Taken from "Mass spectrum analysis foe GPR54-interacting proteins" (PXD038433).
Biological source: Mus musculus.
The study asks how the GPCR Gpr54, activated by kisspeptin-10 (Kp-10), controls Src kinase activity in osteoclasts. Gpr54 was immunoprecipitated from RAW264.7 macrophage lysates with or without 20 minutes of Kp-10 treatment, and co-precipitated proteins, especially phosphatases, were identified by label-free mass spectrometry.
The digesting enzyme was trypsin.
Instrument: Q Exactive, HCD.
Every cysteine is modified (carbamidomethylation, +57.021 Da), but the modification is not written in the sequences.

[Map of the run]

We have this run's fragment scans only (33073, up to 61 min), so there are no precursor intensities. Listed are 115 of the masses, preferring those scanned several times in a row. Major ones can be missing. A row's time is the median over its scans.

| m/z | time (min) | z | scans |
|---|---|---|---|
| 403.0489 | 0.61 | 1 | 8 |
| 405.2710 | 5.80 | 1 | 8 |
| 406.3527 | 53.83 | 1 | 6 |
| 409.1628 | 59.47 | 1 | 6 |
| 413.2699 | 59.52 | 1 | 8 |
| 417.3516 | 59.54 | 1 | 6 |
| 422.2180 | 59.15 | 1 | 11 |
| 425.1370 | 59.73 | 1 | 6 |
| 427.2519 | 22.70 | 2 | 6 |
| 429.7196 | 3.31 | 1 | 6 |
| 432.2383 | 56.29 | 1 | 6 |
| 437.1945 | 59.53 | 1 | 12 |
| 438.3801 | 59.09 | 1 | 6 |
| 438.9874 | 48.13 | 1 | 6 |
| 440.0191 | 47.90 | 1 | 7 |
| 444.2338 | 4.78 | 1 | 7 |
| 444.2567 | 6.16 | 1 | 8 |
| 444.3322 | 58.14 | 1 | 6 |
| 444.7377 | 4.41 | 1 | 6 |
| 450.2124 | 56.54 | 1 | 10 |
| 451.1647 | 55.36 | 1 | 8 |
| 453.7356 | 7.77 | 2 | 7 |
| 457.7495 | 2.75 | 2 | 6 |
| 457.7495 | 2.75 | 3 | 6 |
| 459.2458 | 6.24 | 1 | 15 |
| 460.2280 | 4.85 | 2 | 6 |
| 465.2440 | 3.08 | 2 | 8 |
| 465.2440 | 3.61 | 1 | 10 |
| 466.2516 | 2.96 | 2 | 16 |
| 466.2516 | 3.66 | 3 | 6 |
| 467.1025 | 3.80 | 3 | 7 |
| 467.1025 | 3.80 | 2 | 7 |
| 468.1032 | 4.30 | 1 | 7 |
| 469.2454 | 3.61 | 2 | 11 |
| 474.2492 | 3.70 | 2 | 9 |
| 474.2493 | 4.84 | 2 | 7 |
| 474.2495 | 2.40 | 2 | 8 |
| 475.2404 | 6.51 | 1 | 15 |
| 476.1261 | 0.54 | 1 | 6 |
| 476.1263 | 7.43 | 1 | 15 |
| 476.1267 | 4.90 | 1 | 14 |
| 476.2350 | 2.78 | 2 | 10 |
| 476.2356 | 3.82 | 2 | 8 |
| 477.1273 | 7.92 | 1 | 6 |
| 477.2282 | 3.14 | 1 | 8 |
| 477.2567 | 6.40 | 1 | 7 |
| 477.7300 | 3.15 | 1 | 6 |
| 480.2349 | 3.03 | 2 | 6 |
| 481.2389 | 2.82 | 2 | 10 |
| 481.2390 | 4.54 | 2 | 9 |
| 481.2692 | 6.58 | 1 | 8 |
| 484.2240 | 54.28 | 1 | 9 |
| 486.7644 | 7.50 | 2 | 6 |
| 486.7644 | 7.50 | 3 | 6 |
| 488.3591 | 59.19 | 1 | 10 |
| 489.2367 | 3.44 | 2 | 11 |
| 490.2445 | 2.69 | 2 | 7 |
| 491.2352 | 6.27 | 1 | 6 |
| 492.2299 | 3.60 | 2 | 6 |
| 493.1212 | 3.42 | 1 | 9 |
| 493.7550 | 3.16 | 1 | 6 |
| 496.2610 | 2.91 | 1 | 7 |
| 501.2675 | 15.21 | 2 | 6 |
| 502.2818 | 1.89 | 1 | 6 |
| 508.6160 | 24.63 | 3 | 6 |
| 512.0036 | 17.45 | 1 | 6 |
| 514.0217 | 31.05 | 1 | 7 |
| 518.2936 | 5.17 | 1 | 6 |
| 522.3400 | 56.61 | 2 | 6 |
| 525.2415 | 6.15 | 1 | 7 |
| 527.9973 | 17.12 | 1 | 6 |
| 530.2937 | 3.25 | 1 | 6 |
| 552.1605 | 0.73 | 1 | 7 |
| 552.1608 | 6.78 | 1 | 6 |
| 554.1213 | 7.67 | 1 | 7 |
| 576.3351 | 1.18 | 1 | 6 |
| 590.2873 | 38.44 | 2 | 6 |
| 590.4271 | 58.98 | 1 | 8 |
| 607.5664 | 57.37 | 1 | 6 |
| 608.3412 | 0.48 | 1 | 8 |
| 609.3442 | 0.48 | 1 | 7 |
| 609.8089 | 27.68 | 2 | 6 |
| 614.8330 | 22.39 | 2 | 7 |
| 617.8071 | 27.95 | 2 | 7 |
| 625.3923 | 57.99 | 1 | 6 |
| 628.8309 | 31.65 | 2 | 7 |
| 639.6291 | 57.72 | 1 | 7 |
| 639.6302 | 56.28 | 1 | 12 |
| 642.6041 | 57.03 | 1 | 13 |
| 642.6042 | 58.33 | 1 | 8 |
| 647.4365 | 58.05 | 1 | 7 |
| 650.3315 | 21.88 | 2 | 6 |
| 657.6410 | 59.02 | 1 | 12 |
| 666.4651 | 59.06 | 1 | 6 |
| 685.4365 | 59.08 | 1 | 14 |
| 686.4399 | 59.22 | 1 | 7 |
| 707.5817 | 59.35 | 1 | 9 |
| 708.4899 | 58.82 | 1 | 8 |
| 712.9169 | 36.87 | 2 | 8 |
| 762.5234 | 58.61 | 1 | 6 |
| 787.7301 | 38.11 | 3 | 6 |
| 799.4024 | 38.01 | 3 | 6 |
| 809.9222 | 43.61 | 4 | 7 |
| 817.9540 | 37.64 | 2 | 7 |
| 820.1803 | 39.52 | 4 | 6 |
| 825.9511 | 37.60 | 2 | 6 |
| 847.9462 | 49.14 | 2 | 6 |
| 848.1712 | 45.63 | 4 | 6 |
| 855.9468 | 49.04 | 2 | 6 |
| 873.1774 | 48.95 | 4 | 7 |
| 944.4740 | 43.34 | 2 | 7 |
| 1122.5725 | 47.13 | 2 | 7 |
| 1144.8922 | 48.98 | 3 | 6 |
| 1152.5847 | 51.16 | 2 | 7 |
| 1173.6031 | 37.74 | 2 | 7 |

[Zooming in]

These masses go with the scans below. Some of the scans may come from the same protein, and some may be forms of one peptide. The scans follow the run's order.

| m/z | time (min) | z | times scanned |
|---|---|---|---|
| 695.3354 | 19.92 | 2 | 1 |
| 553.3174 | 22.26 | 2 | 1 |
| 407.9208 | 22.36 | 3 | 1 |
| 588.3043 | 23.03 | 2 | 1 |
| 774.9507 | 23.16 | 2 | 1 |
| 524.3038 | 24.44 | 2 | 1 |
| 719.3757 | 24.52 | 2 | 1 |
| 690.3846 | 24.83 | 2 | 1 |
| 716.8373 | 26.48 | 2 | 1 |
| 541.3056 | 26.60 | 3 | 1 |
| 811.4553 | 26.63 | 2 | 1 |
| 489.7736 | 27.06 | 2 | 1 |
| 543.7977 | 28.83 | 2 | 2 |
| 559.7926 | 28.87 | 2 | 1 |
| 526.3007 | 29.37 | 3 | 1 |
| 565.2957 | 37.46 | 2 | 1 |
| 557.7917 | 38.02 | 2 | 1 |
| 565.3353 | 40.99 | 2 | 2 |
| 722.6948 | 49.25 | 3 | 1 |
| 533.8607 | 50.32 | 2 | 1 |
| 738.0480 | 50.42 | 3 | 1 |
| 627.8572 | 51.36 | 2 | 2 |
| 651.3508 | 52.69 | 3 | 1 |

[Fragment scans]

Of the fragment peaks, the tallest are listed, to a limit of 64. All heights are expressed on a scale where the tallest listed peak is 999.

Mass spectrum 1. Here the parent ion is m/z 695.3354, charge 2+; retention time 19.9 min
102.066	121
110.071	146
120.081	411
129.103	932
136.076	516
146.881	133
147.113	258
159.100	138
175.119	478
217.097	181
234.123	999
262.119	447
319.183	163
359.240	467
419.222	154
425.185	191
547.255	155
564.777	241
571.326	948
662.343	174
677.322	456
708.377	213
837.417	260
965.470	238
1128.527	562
Likeliest peptide: NFYQEHPDLAR
Assignment confidence: 0.99
Lower-ranked matches: none
From: Probable ATP-dependent RNA helicase DDX5 (Ddx5, Q61656)
Explained peaks: 175.119 [y1+]; 359.240 [y3+]; 571.326 [y5+]; 708.377 [y6+]; 837.417 [y7+]; 419.222 [y7++]; 965.470 [y8+]; 1128.527 [y9+]; 564.777 [y9++]; 262.119 [b2+]; 425.185 [b3+]; 234.123 [a2+]; 110.071 [imm H]; 120.081 [imm F]; 136.076 [imm Y]

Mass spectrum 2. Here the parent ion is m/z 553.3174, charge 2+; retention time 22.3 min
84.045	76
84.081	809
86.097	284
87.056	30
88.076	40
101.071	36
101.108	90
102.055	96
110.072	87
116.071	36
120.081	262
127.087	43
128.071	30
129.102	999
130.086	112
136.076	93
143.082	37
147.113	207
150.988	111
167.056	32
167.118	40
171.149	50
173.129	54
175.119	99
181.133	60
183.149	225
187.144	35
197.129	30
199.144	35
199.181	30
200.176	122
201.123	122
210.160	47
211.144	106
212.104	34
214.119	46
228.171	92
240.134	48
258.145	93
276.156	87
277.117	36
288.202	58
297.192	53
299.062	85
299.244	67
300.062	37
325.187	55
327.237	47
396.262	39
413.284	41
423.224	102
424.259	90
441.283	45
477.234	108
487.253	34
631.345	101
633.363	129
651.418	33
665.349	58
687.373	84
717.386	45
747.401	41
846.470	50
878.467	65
Likeliest peptide: KVVLEM[+31.9898]GGLK
Assignment confidence: 0.30
Lower-ranked matches: none
From: BTB/POZ domain-containing protein 18 (Btbd18, A0A0A6YY25), if the peptide is right
Explained peaks: 147.113 [y1+]; 878.467 [y8+]; 228.171 [b2+]; 327.237 [b3+]; 129.102 [y1-H2O+]; 130.086 [y1-NH3+]; 210.160 [b2-H2O+]; 211.144 [b2-NH3+]; 101.108 [a1+]; 200.176 [a2+]; 299.244 [a3+]; 84.045 [imm E-H2O]; 84.081 [imm K-NH3]; 86.097 [imm L/I]; 102.055 [imm E]

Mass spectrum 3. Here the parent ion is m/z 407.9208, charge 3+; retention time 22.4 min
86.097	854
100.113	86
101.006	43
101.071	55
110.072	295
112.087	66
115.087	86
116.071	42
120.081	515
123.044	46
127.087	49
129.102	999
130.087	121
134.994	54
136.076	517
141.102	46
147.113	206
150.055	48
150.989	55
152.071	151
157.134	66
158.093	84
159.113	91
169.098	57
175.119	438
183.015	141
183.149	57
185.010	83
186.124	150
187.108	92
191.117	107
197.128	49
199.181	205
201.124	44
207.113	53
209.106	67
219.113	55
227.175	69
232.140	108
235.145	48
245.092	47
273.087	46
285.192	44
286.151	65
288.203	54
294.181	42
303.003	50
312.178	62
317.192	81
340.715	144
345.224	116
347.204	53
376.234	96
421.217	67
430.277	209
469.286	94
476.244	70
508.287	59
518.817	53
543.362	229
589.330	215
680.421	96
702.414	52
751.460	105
Likeliest peptide: GKVSVAHLLAAR
Assignment confidence: 0.99
Lower-ranked matches: none
From: Protein FAM98A (Fam98a, Q3TJZ6)
Explained peaks: 175.119 [y1+]; 317.192 [y3+]; 430.277 [y4+]; 543.362 [y5+]; 680.421 [y6+]; 340.715 [y6++]; 751.460 [y7+]; 376.234 [y7++]; 469.286 [y9++]; 518.817 [y10++]; 186.124 [b2+]; 285.192 [b3+]; 158.093 [y1-NH3+]; 169.098 [b2-NH3+]; 86.097 [imm L/I]; 110.072 [imm H]; 112.087 [imm R-NH3]

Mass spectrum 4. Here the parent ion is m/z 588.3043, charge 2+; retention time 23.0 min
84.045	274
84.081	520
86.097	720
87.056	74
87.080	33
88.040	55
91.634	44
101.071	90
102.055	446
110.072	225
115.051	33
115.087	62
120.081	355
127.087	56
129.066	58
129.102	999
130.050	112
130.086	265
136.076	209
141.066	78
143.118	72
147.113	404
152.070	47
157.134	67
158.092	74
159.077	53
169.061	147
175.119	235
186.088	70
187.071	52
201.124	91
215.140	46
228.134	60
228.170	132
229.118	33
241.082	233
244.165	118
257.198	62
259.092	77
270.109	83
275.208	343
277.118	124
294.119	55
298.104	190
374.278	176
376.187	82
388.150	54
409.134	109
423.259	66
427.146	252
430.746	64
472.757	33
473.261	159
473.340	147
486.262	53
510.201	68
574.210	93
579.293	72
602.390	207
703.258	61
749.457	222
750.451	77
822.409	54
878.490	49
Likeliest peptide: [-17.0265]-QGEEFEVVKK
Assignment confidence: 0.99
Lower-ranked matches: none
From: RNA exonuclease 4 (Rexo4, Q6PAQ4)
Explained peaks: 147.113 [y1+]; 275.208 [y2+]; 374.278 [y3+]; 602.390 [y5+]; 749.457 [y6+]; 169.061 [b2+]; 298.104 [b3+]; 427.146 [b4+]; 574.210 [b5+]; 703.258 [b6+]; 129.102 [y1-H2O+]; 130.086 [y1-NH3+]; 257.198 [y2-H2O+]; 430.746 [y7-H2O++]; 409.134 [b4-H2O+]; 84.045 [a1+]; 141.066 [a2+]; 270.109 [a3+]; 579.293 [precursor-H2O++]; 376.187 [internal-FEV]; 84.081 [imm K-NH3]; 101.071 [imm Q]; 102.055 [imm E]; 120.081 [imm F]

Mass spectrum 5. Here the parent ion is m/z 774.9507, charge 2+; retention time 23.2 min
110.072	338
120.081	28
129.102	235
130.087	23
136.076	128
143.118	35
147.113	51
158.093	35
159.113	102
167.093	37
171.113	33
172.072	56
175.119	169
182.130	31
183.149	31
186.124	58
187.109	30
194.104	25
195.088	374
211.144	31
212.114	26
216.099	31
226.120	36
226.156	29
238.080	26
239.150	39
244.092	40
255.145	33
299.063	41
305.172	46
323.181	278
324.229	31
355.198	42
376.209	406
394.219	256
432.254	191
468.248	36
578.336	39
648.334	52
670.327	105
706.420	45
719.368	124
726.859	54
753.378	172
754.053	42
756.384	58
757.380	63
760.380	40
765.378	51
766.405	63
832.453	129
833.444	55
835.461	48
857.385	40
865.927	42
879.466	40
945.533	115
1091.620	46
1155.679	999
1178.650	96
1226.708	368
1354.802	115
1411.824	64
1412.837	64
Likeliest peptide: HGKAPILIATDVASR
Assignment confidence: 0.99
Lower-ranked matches: none
From: Probable ATP-dependent RNA helicase DDX5 (Ddx5, Q61656)
Explained peaks: 175.119 [y1+]; 432.254 [y4+]; 648.334 [y6+]; 719.368 [y7+]; 832.453 [y8+]; 945.533 [y9+]; 1155.679 [y11+]; 578.336 [y11++]; 1226.708 [y12+]; 1354.802 [y13+]; 1411.824 [y14+]; 706.420 [y14++]; 195.088 [b2+]; 323.181 [b3+]; 394.219 [b4+]; 158.093 [y1-NH3+]; 305.172 [b3-H2O+]; 376.209 [b4-H2O+]; 167.093 [a2+]; 143.118 [internal-VA-CO]; 171.113 [internal-VA]; 183.149 [internal-PI-CO]; 186.124 [internal-GK]; 211.144 [internal-PI]; 324.229 [internal-PIL]; 110.072 [imm H]; 1412.837 [y14+ isotope]

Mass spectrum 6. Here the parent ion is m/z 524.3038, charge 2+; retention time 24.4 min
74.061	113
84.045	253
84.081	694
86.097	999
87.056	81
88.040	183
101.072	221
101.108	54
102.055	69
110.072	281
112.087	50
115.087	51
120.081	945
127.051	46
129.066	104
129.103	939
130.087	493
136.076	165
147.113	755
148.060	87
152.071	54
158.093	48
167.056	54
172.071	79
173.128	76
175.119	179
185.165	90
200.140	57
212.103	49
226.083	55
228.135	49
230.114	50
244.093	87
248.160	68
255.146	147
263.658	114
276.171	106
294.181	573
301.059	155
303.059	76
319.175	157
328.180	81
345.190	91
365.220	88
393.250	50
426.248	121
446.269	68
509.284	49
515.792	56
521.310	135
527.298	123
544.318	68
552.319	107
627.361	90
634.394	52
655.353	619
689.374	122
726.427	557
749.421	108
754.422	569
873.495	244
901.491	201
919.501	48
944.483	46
Likeliest peptide: QRELQVFK
Assignment confidence: 0.99
Lower-ranked matches: none
From: GTPase IMAP family member 8 (Gimap8, Q75N62)
Explained peaks: 147.113 [y1+]; 294.181 [y2+]; 393.250 [y3+]; 521.310 [y4+]; 634.394 [y5+]; 527.298 [b4+]; 655.353 [b5+]; 328.180 [b5++]; 754.422 [b6+]; 901.491 [b7+]; 129.103 [y1-H2O+]; 130.087 [y1-NH3+]; 276.171 [y2-H2O+]; 509.284 [b4-H2O+]; 255.146 [b4-H2O++]; 319.175 [b5-H2O++]; 101.072 [a1+]; 627.361 [a5+]; 726.427 [a6+]; 873.495 [a7+]; 515.792 [precursor-NH3++]; 200.140 [internal-QV-CO]; 228.135 [internal-QV]; 84.045 [imm E-H2O]; 84.081 [imm K-NH3]; 86.097 [imm L/I]; 101.108 [imm K]; 102.055 [imm E]; 112.087 [imm R-NH3]; 120.081 [imm F]

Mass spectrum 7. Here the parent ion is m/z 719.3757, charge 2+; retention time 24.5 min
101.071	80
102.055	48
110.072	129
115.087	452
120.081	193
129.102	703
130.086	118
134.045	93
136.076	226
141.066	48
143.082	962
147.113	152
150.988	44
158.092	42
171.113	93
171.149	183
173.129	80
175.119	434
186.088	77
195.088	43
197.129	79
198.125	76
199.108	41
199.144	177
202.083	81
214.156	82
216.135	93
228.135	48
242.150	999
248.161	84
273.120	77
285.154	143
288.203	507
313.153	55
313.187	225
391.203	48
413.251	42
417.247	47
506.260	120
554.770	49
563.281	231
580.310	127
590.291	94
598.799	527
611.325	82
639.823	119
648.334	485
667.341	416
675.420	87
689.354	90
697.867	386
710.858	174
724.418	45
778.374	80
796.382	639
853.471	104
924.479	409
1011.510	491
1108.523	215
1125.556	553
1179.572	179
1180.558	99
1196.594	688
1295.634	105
Likeliest peptide: [+43.0058]-VVANSKESYELR
Assignment confidence: 0.90
Lower-ranked matches: none
From: Large ribosomal subunit protein eL22 (Rpl22, P67984)
Explained peaks: 175.119 [y1+]; 288.203 [y2+]; 417.247 [y3+]; 580.310 [y4+]; 667.341 [y5+]; 796.382 [y6+]; 924.479 [y7+]; 1011.510 [y8+]; 506.260 [y8++]; 1125.556 [y9+]; 563.281 [y9++]; 1196.594 [y10+]; 598.799 [y10++]; 648.334 [y11++]; 143.082 [b1+]; 242.150 [b2+]; 313.187 [b3+]; 158.092 [y1-NH3+]; 778.374 [y6-H2O+]; 1108.523 [y9-NH3+]; 554.770 [y9-NH3++]; 1179.572 [y10-NH3+]; 590.291 [y10-NH3++]; 639.823 [y11-NH3++]; 115.087 [a1+]; 214.156 [a2+]; 710.858 [precursor-NH3++]; 171.113 [internal-VA]; 186.088 [internal-AN]; 198.125 [internal-SK-H2O]; 202.083 [internal-NS]; 216.135 [internal-SK]; 273.120 [internal-ANS]; 285.154 [internal-VAN]; 102.055 [imm E]; 136.076 [imm Y]

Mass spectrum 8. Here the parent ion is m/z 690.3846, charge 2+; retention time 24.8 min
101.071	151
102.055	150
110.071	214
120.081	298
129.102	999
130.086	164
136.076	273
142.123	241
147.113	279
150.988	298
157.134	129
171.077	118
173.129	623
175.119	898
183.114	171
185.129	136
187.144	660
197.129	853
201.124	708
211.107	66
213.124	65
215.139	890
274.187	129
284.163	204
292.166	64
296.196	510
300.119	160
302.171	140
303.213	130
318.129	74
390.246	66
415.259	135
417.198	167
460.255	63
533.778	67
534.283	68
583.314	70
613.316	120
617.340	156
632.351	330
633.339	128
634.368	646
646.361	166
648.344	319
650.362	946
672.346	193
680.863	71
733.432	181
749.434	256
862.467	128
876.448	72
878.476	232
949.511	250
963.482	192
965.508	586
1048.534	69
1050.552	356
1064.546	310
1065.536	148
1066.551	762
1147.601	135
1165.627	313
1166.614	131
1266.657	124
Likeliest peptide: ITVTSEVP[+15.9949]FSKR
Assignment confidence: 0.70
Lower-ranked matches: none
From: Large ribosomal subunit protein eL22 (Rpl22, P67984), if the peptide is right
Explained peaks: 175.119 [y1+]; 303.213 [y2+]; 390.246 [y3+]; 650.362 [y5+]; 749.434 [y6+]; 878.476 [y7+]; 965.508 [y8+]; 1066.551 [y9+]; 533.778 [y9++]; 1165.627 [y10+]; 583.314 [y10++]; 1266.657 [y11+]; 215.139 [b2+]; 415.259 [b4+]; 632.351 [y5-H2O+]; 633.339 [y5-NH3+]; 1048.534 [y9-H2O+]; 1147.601 [y10-H2O+]; 197.129 [b2-H2O+]; 296.196 [b3-H2O+]; 613.316 [b6-H2O+]; 187.144 [a2+]; 173.129 [internal-TV-CO]; 183.114 [internal-TV-H2O]; 185.129 [internal-VP[+15.9949]-CO]; 201.124 [internal-TV]; 213.124 [internal-VP[+15.9949]]; 284.163 [internal-TVT-H2O]; 300.119 [internal-TSE-H2O]; 302.171 [internal-TVT]; 318.129 [internal-TSE]; 417.198 [internal-VTSE]; 102.055 [imm E]; 120.081 [imm F]; 534.283 [y9++ isotope]

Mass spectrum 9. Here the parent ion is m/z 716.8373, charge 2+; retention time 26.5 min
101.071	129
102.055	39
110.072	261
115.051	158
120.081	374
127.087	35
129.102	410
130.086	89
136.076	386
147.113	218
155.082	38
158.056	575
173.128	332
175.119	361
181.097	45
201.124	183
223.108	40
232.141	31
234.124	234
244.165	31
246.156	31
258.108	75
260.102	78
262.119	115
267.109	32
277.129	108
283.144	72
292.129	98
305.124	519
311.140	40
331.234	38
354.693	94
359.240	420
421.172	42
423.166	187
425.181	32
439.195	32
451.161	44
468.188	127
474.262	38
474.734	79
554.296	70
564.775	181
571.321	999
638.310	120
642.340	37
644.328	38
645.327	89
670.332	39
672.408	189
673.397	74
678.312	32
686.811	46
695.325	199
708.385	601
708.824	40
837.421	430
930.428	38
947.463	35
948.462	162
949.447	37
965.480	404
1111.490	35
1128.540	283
Against scan 1, this peptide measures about 43.00 Da heavier. The peaks in common include that scan's y1+, y3+, y5+, y6+, y7+, y8+, y9+ and y9++. Moved by the same mass: scan 1's b2+ to 305.124, b3+ to 468.188.
Likeliest peptide: [+43.0058]-NFYQEHPDLAR
Assignment confidence: 0.90
Lower-ranked matches: none
From: Probable ATP-dependent RNA helicase DDX5 (Ddx5, Q61656)
Explained peaks: 175.119 [y1+]; 246.156 [y2+]; 359.240 [y3+]; 474.262 [y4+]; 571.321 [y5+]; 708.385 [y6+]; 354.693 [y6++]; 837.421 [y7+]; 965.480 [y8+]; 1128.540 [y9+]; 564.775 [y9++]; 638.310 [y10++]; 158.056 [b1+]; 305.124 [b2+]; 468.188 [b3+]; 554.296 [y5-NH3+]; 947.463 [y8-H2O+]; 948.462 [y8-NH3+]; 474.734 [y8-NH3++]; 451.161 [b3-NH3+]; 423.166 [b6-NH3++]; 277.129 [a2+]; 258.108 [internal-QE]; 267.109 [internal-EH]; 283.144 [internal-FY-CO]; 292.129 [internal-YQ]; 311.140 [internal-FY]; 421.172 [internal-YQE]; 439.195 [internal-FYQ]; 101.071 [imm Q]; 102.055 [imm E]; 110.072 [imm H]; 120.081 [imm F]; 136.076 [imm Y]

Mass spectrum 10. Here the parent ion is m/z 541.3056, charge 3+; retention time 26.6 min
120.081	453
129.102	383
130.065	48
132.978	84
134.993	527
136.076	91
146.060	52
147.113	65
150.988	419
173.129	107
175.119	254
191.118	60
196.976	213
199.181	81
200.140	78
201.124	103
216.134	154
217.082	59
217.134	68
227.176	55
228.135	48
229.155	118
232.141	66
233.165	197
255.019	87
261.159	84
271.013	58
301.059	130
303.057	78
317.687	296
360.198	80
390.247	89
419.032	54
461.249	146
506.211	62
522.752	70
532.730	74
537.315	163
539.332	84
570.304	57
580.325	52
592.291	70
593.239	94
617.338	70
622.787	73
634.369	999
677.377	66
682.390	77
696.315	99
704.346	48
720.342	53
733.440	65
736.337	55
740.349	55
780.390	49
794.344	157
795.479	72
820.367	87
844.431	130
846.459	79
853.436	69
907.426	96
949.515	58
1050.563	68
Likeliest peptide: [+43.0058]-SKITVTSEVPFSKR
Assignment confidence: 0.35
Lower-ranked matches: SK[+43.0058]ITVTSEVPFSKR (0.15)
The fragments leave the site open.
From: Large ribosomal subunit protein eL22 (Rpl22, P67984), if the peptide is right
Explained peaks, taking the likeliest candidate: 175.119 [y1+]; 390.247 [y3+]; 537.315 [y4+]; 634.369 [y5+]; 317.687 [y5++]; 733.440 [y6+]; 949.515 [y8+]; 1050.563 [y9+]; 682.390 [y12++]; 617.338 [y5-NH3+]; 228.135 [b4-H2O++]; 120.081 [imm F]

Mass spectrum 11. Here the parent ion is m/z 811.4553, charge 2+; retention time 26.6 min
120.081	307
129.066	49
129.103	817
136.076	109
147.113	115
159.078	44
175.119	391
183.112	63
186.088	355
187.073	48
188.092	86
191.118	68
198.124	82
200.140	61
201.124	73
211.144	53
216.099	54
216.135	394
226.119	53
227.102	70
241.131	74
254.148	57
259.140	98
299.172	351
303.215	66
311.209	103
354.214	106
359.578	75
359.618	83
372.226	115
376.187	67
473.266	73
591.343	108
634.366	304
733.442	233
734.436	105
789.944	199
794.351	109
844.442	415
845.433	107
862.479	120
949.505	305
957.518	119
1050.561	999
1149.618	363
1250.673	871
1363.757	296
Likeliest peptide: [+43.0058]-SKITVTSEVPFSKR
Assignment confidence: 0.80
Lower-ranked matches: SK[+43.0058]ITVTSEVPFSKR (0.05)
The fragments leave the site open.
From: Large ribosomal subunit protein eL22 (Rpl22, P67984)
Explained peaks, taking the likeliest candidate: 175.119 [y1+]; 303.215 [y2+]; 634.366 [y5+]; 733.442 [y6+]; 862.479 [y7+]; 949.505 [y8+]; 1050.561 [y9+]; 1149.618 [y10+]; 1250.673 [y11+]; 1363.757 [y12+]; 259.140 [b2+]; 372.226 [b3+]; 473.266 [b4+]; 241.131 [b2-H2O+]; 354.214 [b3-H2O+]; 183.112 [internal-TV-H2O]; 198.124 [internal-SK-H2O]; 201.124 [internal-TV]; 216.135 [internal-SK]; 120.081 [imm F]

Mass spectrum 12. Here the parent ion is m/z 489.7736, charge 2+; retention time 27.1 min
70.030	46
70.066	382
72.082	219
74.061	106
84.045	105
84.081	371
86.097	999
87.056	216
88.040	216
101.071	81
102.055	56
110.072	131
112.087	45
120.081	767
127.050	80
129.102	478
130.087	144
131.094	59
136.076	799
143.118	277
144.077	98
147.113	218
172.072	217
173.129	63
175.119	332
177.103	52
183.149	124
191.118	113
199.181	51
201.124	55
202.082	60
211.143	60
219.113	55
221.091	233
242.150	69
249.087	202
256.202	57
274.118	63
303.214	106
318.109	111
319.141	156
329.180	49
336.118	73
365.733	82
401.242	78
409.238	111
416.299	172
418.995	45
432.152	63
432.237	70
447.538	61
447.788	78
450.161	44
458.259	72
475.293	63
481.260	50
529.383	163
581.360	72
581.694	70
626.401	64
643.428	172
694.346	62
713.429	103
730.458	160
Likeliest peptide: [+27.9949]-GYSNLLKR
Assignment confidence: 0.85
Lower-ranked matches: none
From: Probable ATP-dependent RNA helicase DDX5 (Ddx5, Q61656)
Explained peaks: 175.119 [y1+]; 303.214 [y2+]; 416.299 [y3+]; 529.383 [y4+]; 643.428 [y5+]; 730.458 [y6+]; 365.733 [y6++]; 249.087 [b2+]; 336.118 [b3+]; 450.161 [b4+]; 626.401 [y5-NH3+]; 713.429 [y6-NH3+]; 318.109 [b3-H2O+]; 432.152 [b4-H2O+]; 221.091 [a2+]; 481.260 [precursor-NH3++]; 84.081 [imm K-NH3]; 86.097 [imm L/I]; 87.056 [imm N]; 112.087 [imm R-NH3]; 136.076 [imm Y]

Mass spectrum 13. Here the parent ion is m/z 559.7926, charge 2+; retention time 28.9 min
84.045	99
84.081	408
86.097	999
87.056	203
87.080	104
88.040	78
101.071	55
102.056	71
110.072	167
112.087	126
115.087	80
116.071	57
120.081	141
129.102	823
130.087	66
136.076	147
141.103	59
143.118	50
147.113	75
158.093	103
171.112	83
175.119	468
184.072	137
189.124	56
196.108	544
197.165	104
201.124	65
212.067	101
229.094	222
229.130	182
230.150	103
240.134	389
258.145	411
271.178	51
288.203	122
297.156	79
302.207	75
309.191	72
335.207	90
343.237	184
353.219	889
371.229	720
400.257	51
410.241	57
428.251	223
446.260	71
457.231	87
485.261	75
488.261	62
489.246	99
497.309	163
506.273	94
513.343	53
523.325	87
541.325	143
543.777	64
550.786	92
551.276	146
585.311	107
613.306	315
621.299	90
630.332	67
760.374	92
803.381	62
Likeliest peptide: NNLRDW[+31.9898]LR
Assignment confidence: 0.90
Lower-ranked matches: none
From: Large ribosomal subunit protein eL22 (Rpl22, P67984) (or a close relative)
Explained peaks: 175.119 [y1+]; 288.203 [y2+]; 506.273 [y3+]; 621.299 [y4+]; 229.094 [b2+]; 613.306 [b5+]; 158.093 [y1-NH3+]; 271.178 [y2-NH3+]; 488.261 [y3-H2O+]; 489.246 [y3-NH3+]; 760.374 [y5-NH3+]; 212.067 [b2-NH3+]; 87.056 [a1+]; 585.311 [a5+]; 550.786 [precursor-H2O++]; 551.276 [precursor-NH3++]; 86.097 [imm L/I]; 88.040 [imm D]; 112.087 [imm R-NH3]

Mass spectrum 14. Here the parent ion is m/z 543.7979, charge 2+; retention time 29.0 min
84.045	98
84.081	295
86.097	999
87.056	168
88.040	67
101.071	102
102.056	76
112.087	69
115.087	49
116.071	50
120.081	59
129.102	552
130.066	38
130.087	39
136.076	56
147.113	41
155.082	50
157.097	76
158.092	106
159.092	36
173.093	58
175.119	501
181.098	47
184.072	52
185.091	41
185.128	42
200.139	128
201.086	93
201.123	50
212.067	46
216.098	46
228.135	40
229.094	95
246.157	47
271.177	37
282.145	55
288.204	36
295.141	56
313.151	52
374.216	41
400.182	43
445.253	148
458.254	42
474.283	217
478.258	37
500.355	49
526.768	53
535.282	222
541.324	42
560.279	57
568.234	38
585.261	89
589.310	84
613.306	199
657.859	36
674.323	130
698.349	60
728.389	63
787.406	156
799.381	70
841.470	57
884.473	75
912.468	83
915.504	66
Compared with scan 13, the neutral mass is about 31.99 Da lighter. Shared peaks include that scan's b2+, b5+, y1+ and y2+. Moved by the same mass: scan 13's y3+ to 474.283, y4+ to 589.310.
Likeliest peptide: NNLRDWLR
Assignment confidence: 0.99
Lower-ranked matches: none
From: Large ribosomal subunit protein eL22 (Rpl22, P67984) (or a close relative)
Explained peaks: 175.119 [y1+]; 288.204 [y2+]; 474.283 [y3+]; 589.310 [y4+]; 229.094 [b2+]; 613.306 [b5+]; 799.381 [b6+]; 912.468 [b7+]; 158.092 [y1-NH3+]; 271.177 [y2-NH3+]; 728.389 [y5-NH3+]; 841.470 [y6-NH3+]; 478.258 [y7-NH3++]; 212.067 [b2-NH3+]; 87.056 [a1+]; 884.473 [a7+]; 535.282 [precursor-NH3++]; 200.139 [internal-NL-CO]; 228.135 [internal-NL]; 86.097 [imm L/I]; 88.040 [imm D]; 112.087 [imm R-NH3]; 159.092 [imm W]

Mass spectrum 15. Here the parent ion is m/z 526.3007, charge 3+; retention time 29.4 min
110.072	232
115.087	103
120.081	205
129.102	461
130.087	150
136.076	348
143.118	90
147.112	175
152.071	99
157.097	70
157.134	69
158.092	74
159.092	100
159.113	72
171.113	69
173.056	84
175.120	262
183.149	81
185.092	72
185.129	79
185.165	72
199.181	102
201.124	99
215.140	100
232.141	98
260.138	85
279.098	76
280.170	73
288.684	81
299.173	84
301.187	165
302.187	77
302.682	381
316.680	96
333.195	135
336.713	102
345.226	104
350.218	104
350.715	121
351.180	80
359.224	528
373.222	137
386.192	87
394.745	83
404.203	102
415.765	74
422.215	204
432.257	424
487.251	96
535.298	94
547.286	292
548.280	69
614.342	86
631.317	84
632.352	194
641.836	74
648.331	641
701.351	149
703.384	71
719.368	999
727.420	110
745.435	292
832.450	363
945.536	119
Against scan 5, this peptide measures about 27.99 Da heavier. Shared peaks include that scan's y1+, y4+, y6+, y7+, y8+ and y9+. Shifted by that mass: that scan's b3+ to 351.180, b4+ to 422.215.
Likeliest peptide: [+27.9949]-HGKAPILIATDVASR
Assignment confidence: 0.65
Lower-ranked matches: HGK[+27.9949]APILIATDVASR (0.20)
The fragments leave the site open.
From: Probable ATP-dependent RNA helicase DDX5 (Ddx5, Q61656)
Explained peaks, taking the likeliest candidate: 175.120 [y1+]; 432.257 [y4+]; 547.286 [y5+]; 648.331 [y6+]; 719.368 [y7+]; 832.450 [y8+]; 945.536 [y9+]; 351.180 [b3+]; 422.215 [b4+]; 260.138 [b5++]; 632.352 [b6+]; 316.680 [b6++]; 745.435 [b7+]; 373.222 [b7++]; 158.092 [y1-NH3+]; 701.351 [y7-H2O+]; 404.203 [b4-H2O+]; 614.342 [b6-H2O+]; 727.420 [b7-H2O+]; 143.118 [internal-VA-CO]; 157.134 [internal-IA-CO]; 171.113 [internal-VA]; 185.129 [internal-IA]; 110.072 [imm H]

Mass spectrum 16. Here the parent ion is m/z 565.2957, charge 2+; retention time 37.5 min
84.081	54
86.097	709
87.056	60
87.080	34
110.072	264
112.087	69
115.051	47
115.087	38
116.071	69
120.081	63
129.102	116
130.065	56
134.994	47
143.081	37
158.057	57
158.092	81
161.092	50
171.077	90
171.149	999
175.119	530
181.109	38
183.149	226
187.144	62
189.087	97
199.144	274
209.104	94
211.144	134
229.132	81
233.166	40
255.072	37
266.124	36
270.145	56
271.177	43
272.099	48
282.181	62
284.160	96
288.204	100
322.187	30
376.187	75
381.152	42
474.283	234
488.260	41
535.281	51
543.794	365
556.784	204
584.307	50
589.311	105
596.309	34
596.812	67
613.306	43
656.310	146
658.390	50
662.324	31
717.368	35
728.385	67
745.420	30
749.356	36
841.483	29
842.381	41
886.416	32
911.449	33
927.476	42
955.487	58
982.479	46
Relative to scan 14, this peptide measures about 43.00 Da heavier. The peaks in common include scan 14's y1+, y2+, y3+ and y4+. Shifted by that mass: that scan's b5+ to 656.310, b6+ to 842.381.
Likeliest peptide: [+43.0058]-NNLRDWLR
Assignment confidence: 0.85
Lower-ranked matches: none
From: Large ribosomal subunit protein eL22 (Rpl22, P67984) (or a close relative)
Explained peaks: 175.119 [y1+]; 288.204 [y2+]; 474.283 [y3+]; 589.311 [y4+]; 745.420 [y5+]; 158.057 [b1+]; 272.099 [b2+]; 656.310 [b5+]; 842.381 [b6+]; 955.487 [b7+]; 158.092 [y1-NH3+]; 271.177 [y2-NH3+]; 728.385 [y5-NH3+]; 255.072 [b2-NH3+]; 927.476 [a7+]; 556.784 [precursor-NH3++]; 86.097 [imm L/I]; 87.056 [imm N]; 112.087 [imm R-NH3]

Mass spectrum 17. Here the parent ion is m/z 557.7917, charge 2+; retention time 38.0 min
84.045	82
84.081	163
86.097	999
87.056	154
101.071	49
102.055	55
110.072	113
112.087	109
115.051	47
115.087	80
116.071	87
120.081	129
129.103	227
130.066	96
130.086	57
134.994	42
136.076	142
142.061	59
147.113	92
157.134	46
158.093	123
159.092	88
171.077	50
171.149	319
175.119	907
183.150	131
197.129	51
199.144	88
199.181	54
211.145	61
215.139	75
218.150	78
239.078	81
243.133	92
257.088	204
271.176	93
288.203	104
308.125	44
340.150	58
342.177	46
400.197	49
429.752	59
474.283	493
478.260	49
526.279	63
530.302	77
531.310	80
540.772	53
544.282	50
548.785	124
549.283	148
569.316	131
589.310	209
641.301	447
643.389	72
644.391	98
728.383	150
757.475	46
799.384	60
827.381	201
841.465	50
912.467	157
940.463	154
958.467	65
Compared with scan 14, this peptide measures about 27.99 Da heavier. Shared peaks include scan 14's y1+, y2+, y3+ and y4+. Moved by the same mass: scan 14's b2+ to 257.088, b5+ to 641.301, b6+ to 827.381, b7+ to 940.463.
Likeliest peptide: [+27.9949]-NNLRDWLR
Assignment confidence: 0.85
Lower-ranked matches: none
From: Large ribosomal subunit protein eL22 (Rpl22, P67984) (or a close relative)
Explained peaks: 175.119 [y1+]; 288.203 [y2+]; 474.283 [y3+]; 589.310 [y4+]; 429.752 [y6++]; 257.088 [b2+]; 526.279 [b4+]; 641.301 [b5+]; 827.381 [b6+]; 940.463 [b7+]; 158.093 [y1-NH3+]; 271.176 [y2-NH3+]; 728.383 [y5-NH3+]; 841.465 [y6-NH3+]; 478.260 [y7-NH3++]; 239.078 [b2-H2O+]; 115.051 [a1+]; 342.177 [a3+]; 799.384 [a6+]; 912.467 [a7+]; 548.785 [precursor-H2O++]; 549.283 [precursor-NH3++]; 86.097 [imm L/I]; 87.056 [imm N]; 112.087 [imm R-NH3]; 159.092 [imm W]

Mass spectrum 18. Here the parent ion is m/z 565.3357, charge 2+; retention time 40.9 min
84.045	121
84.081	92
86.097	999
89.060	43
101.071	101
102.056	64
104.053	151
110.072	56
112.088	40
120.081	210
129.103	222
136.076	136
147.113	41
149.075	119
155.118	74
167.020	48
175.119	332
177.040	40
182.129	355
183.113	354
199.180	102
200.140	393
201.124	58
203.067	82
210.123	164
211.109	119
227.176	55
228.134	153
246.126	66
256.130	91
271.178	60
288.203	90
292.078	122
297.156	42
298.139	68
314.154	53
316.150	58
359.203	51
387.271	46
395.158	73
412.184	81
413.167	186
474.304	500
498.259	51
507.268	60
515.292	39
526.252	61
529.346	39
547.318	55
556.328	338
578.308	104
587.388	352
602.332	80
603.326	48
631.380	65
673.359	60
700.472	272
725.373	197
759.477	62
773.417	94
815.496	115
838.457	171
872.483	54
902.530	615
Likeliest peptide: QVSDLISVLR
Assignment confidence: 0.99
Lower-ranked matches: none
From: Probable ATP-dependent RNA helicase DDX5 (Ddx5, Q61656)
Explained peaks: 175.119 [y1+]; 288.203 [y2+]; 387.271 [y3+]; 474.304 [y4+]; 587.388 [y5+]; 700.472 [y6+]; 815.496 [y7+]; 902.530 [y8+]; 228.134 [b2+]; 271.178 [y2-NH3+]; 210.123 [b2-H2O+]; 211.109 [b2-NH3+]; 297.156 [b3-H2O+]; 298.139 [b3-NH3+]; 412.184 [b4-H2O+]; 413.167 [b4-NH3+]; 526.252 [b5-NH3+]; 101.071 [a1+]; 200.140 [a2+]; 556.328 [precursor-H2O++]; 183.113 [internal-IS-H2O]; 199.180 [internal-LI-CO]; 201.124 [internal-IS]; 203.067 [internal-SD]; 227.176 [internal-LI]; 316.150 [internal-SDL]; 84.045 [imm Q-NH3]; 86.097 [imm L/I]; 112.088 [imm R-NH3]
Probably mixed in: MCLFAGFQR (2+), giving 292.078 [b2+]; 507.268 [y4+]; 578.308 [y5+]; 725.373 [y6+]; 838.457 [y7+]

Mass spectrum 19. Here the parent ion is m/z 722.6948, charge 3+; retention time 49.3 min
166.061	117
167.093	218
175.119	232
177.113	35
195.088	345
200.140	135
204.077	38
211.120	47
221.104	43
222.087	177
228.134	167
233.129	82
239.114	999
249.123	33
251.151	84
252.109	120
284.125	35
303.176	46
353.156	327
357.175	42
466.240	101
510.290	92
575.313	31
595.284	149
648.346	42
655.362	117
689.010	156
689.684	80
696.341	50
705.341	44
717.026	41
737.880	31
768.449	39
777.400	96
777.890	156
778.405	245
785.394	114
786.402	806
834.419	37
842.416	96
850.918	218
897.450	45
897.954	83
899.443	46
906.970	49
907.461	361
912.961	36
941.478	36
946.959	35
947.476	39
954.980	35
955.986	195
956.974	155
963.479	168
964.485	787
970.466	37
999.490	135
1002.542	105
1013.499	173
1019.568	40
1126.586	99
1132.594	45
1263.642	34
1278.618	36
Likeliest peptide: THNLEP[+15.9949]YFESFINNLRR
Assignment confidence: 0.35
Lower-ranked matches: none
From: Keratin, type II cytoskeletal 1 (KRT1, P04264, Homo sapiens) (or a close relative), a common contaminant, if the peptide is right
Explained peaks: 175.119 [y1+]; 1019.568 [y8+]; 510.290 [y8++]; 648.346 [y10++]; 786.402 [y12++]; 850.918 [y13++]; 907.461 [y14++]; 964.485 [y15++]; 689.010 [y16+++]; 239.114 [b2+]; 353.156 [b3+]; 466.240 [b4+]; 595.284 [b5+]; 655.362 [y5-NH3+]; 768.449 [y6-NH3+]; 1002.542 [y8-NH3+]; 777.400 [y12-H2O++]; 777.890 [y12-NH3++]; 842.416 [y13-NH3++]; 221.104 [b2-H2O+]; 211.120 [a2+]; 717.026 [precursor-NH3+++]; 200.140 [internal-NL-CO]; 228.134 [internal-NL]; 252.109 [internal-HN]; 357.175 [internal-NLE]

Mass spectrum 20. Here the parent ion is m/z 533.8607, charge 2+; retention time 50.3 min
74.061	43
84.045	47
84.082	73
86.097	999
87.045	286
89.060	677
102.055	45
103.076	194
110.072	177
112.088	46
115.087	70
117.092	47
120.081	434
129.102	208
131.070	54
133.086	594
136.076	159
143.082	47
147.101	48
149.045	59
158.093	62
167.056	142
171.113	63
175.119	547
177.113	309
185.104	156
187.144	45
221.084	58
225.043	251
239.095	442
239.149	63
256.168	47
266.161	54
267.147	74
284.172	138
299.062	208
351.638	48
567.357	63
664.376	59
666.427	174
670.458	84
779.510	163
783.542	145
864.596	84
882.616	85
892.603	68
Likeliest peptide: [+27.9949]-RVLGLVLLR
Assignment confidence: 0.75
Lower-ranked matches: none
From: Small nuclear ribonucleoprotein-associated protein B (Snrpb, P27048) (or a close relative), if the peptide is right
Explained peaks: 175.119 [y1+]; 670.458 [y6+]; 783.542 [y7+]; 882.616 [y8+]; 185.104 [b1+]; 284.172 [b2+]; 567.357 [b5+]; 666.427 [b6+]; 779.510 [b7+]; 892.603 [b8+]; 158.093 [y1-NH3+]; 266.161 [b2-H2O+]; 267.147 [b2-NH3+]; 864.596 [a8+]; 86.097 [imm L/I]; 112.088 [imm R-NH3]

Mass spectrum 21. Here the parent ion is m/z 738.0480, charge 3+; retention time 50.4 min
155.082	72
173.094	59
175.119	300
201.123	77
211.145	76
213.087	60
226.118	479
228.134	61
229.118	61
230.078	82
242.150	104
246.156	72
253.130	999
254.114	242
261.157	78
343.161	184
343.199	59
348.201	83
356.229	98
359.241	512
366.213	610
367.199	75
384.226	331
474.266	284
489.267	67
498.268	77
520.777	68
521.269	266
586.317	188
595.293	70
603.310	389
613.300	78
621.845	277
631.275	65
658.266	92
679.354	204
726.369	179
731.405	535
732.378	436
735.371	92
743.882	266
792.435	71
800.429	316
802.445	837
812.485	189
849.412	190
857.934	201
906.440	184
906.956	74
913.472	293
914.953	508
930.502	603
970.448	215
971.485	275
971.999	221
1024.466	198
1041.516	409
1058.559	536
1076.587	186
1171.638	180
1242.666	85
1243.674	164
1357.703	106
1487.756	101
Likeliest peptide: [+27.9949]-NKLNDLEDALQQAKEDLAR
Assignment confidence: 0.90
Lower-ranked matches: none
From: Keratin, type II cytoskeletal 1 (KRT1, P04264, Homo sapiens) (or a close relative), a common contaminant
Explained peaks: 175.119 [y1+]; 246.156 [y2+]; 359.241 [y3+]; 474.266 [y4+]; 603.310 [y5+]; 731.405 [y6+]; 366.213 [y6++]; 802.445 [y7+]; 930.502 [y8+]; 1058.559 [y9+]; 1171.638 [y10+]; 586.317 [y10++]; 1242.666 [y11+]; 621.845 [y11++]; 1357.703 [y12+]; 679.354 [y12++]; 743.882 [y13++]; 800.429 [y14++]; 857.934 [y15++]; 914.953 [y16++]; 971.485 [y17++]; 384.226 [b3+]; 498.268 [b4+]; 613.300 [b5+]; 726.369 [b6+]; 970.448 [b8+]; 913.472 [y8-NH3+]; 1041.516 [y9-NH3+]; 520.777 [y9-H2O++]; 521.269 [y9-NH3++]; 735.371 [y13-NH3++]; 849.412 [y15-NH3++]; 906.440 [y16-NH3++]; 253.130 [b2-H2O+]; 254.114 [b2-NH3+]; 367.199 [b3-NH3+]; 595.293 [b5-H2O+]; 1024.466 [b9-NH3+]; 356.229 [a3+]; 732.378 [precursor-NH3+++]; 201.123 [internal-DL-CO]; 228.134 [internal-LN]; 229.118 [internal-DL]; 230.078 [internal-ND]; 242.150 [internal-LQ]; 343.161 [internal-LND]

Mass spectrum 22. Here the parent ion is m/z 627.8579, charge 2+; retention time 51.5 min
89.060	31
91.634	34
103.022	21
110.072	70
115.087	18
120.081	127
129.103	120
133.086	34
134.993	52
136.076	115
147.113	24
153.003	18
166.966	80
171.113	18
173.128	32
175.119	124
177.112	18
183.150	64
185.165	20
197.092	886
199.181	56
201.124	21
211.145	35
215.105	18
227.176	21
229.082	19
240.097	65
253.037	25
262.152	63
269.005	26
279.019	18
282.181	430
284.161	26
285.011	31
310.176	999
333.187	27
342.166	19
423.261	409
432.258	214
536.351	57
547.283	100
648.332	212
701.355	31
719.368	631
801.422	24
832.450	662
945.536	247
Against scan 5, this peptide measures about 294.19 Da lighter. Shared peaks include scan 5's y1+, y4+, y6+, y7+, y8+ and y9+.
Likeliest peptide: [+27.9949]-APILIATDVASR
Assignment confidence: 0.90
Lower-ranked matches: none
From: Probable ATP-dependent RNA helicase DDX5 (Ddx5, Q61656) (or a close relative)
Explained peaks: 175.119 [y1+]; 262.152 [y2+]; 333.187 [y3+]; 432.258 [y4+]; 547.283 [y5+]; 648.332 [y6+]; 719.368 [y7+]; 832.450 [y8+]; 945.536 [y9+]; 197.092 [b2+]; 310.176 [b3+]; 423.261 [b4+]; 701.355 [y7-H2O+]; 282.181 [a3+]; 171.113 [internal-VA]; 183.150 [internal-PI-CO]; 199.181 [internal-IL-CO]; 211.145 [internal-PI]; 215.105 [internal-DV]; 227.176 [internal-IL]

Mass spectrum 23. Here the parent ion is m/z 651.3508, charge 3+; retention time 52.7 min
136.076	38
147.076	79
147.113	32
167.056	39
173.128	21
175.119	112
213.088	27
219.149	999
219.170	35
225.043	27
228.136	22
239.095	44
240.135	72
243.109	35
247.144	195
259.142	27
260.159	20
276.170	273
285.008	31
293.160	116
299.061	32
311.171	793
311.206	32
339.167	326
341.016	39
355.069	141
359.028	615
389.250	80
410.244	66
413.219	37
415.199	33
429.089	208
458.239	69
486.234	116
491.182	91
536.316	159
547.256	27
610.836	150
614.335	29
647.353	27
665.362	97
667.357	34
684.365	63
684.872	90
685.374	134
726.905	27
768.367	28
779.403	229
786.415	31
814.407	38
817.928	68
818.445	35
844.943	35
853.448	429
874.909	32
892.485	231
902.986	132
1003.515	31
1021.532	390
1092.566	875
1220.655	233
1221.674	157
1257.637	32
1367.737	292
Likeliest peptide: FVAD[-18.0106]GIFKAELNEFLTR
Assignment confidence: 0.90
Lower-ranked matches: none
From: Small ribosomal subunit protein uS3 (Rps3, P62908)
Explained peaks: 175.119 [y1+]; 276.170 [y2+]; 389.250 [y3+]; 536.316 [y4+]; 665.362 [y5+]; 779.403 [y6+]; 892.485 [y7+]; 1021.532 [y8+]; 1092.566 [y9+]; 1220.655 [y10+]; 610.836 [y10++]; 1367.737 [y11+]; 684.365 [y11++]; 817.928 [y14++]; 853.448 [y15++]; 902.986 [y16++]; 247.144 [b2+]; 415.199 [b4+]; 259.142 [y2-NH3+]; 647.353 [y5-H2O+]; 1003.515 [y8-H2O+]; 844.943 [y15-NH3++]; 219.149 [a2+]; 228.136 [internal-LN]; 339.167 [internal-AD[-18.0106]GI]; 684.872 [y11++ isotope]; 685.374 [y11++ 2nd isotope]

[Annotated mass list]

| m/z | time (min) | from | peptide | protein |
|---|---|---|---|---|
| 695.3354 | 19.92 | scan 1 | NFYQEHPDLAR | Ddx5 |
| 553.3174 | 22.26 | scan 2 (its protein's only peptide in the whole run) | KVVLEM[+31.9898]GGLK (only a guess) | Btbd18, if the peptide is right (rests on one peptide) |
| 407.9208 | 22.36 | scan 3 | GKVSVAHLLAAR | Fam98a |
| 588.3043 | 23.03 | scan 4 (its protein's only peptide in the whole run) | [-17.0265]-QGEEFEVVKK | Rexo4 (rests on one peptide) |
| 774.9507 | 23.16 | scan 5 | HGKAPILIATDVASR | Ddx5 |
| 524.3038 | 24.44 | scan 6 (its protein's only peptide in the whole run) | QRELQVFK | Gimap8 (rests on one peptide) |
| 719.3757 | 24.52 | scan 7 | [+43.0058]-VVANSKESYELR | Rpl22 |
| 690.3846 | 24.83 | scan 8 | ITVTSEVP[+15.9949]FSKR (uncertain) | Rpl22, if the peptide is right |
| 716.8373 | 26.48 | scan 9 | [+43.0058]-NFYQEHPDLAR | Ddx5 |
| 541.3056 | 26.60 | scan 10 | [+43.0058]-SKITVTSEVPFSKR (only a guess) | Rpl22, if the peptide is right |
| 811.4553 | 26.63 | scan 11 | [+43.0058]-SKITVTSEVPFSKR (site uncertain) | Rpl22 |
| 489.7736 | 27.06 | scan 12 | [+27.9949]-GYSNLLKR | Ddx5 |
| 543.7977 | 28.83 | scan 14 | NNLRDWLR | Rpl22 (or a close relative) |
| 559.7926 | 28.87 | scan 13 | NNLRDW[+31.9898]LR | Rpl22 (or a close relative) |
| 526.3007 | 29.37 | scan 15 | [+27.9949]-HGKAPILIATDVASR (site uncertain) | Ddx5 |
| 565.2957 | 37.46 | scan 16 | [+43.0058]-NNLRDWLR | Rpl22 (or a close relative) |
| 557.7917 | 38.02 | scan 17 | [+27.9949]-NNLRDWLR | Rpl22 (or a close relative) |
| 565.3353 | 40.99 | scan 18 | QVSDLISVLR | Ddx5 |
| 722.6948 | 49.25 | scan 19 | THNLEP[+15.9949]YFESFINNLRR (only a guess) | KRT1 of Homo sapiens (or a close relative), a contaminant, if the peptide is right |
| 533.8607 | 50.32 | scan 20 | [+27.9949]-RVLGLVLLR (uncertain) | Snrpb (or a close relative), if the peptide is right |
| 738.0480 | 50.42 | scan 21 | [+27.9949]-NKLNDLEDALQQAKEDLAR | KRT1 of Homo sapiens (or a close relative), a contaminant |
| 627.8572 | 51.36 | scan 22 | [+27.9949]-APILIATDVASR | Ddx5 (or a close relative) |
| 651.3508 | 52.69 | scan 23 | FVAD[-18.0106]GIFKAELNEFLTR | Rps3 |

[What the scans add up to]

- Scans 1, 5, 9, 12, 15, 18 and 22: 5 peptides of Probable ATP-dependent RNA helicase DDX5 (Ddx5, Q61656). These scans cover residues 57-67, 389-403, 452-461 and 517-524 of its 614 residues. 1 of the peptides could also come from a close relative.
- Scans 7, 11, 13, 14, 16 and 17: 3 peptides of Large ribosomal subunit protein eL22 (Rpl22, P67984). These scans cover residues 68-81 and 94-113 of its 128 residues. 1 of the peptides could also come from a close relative. Scans 8 and 10 may belong here too.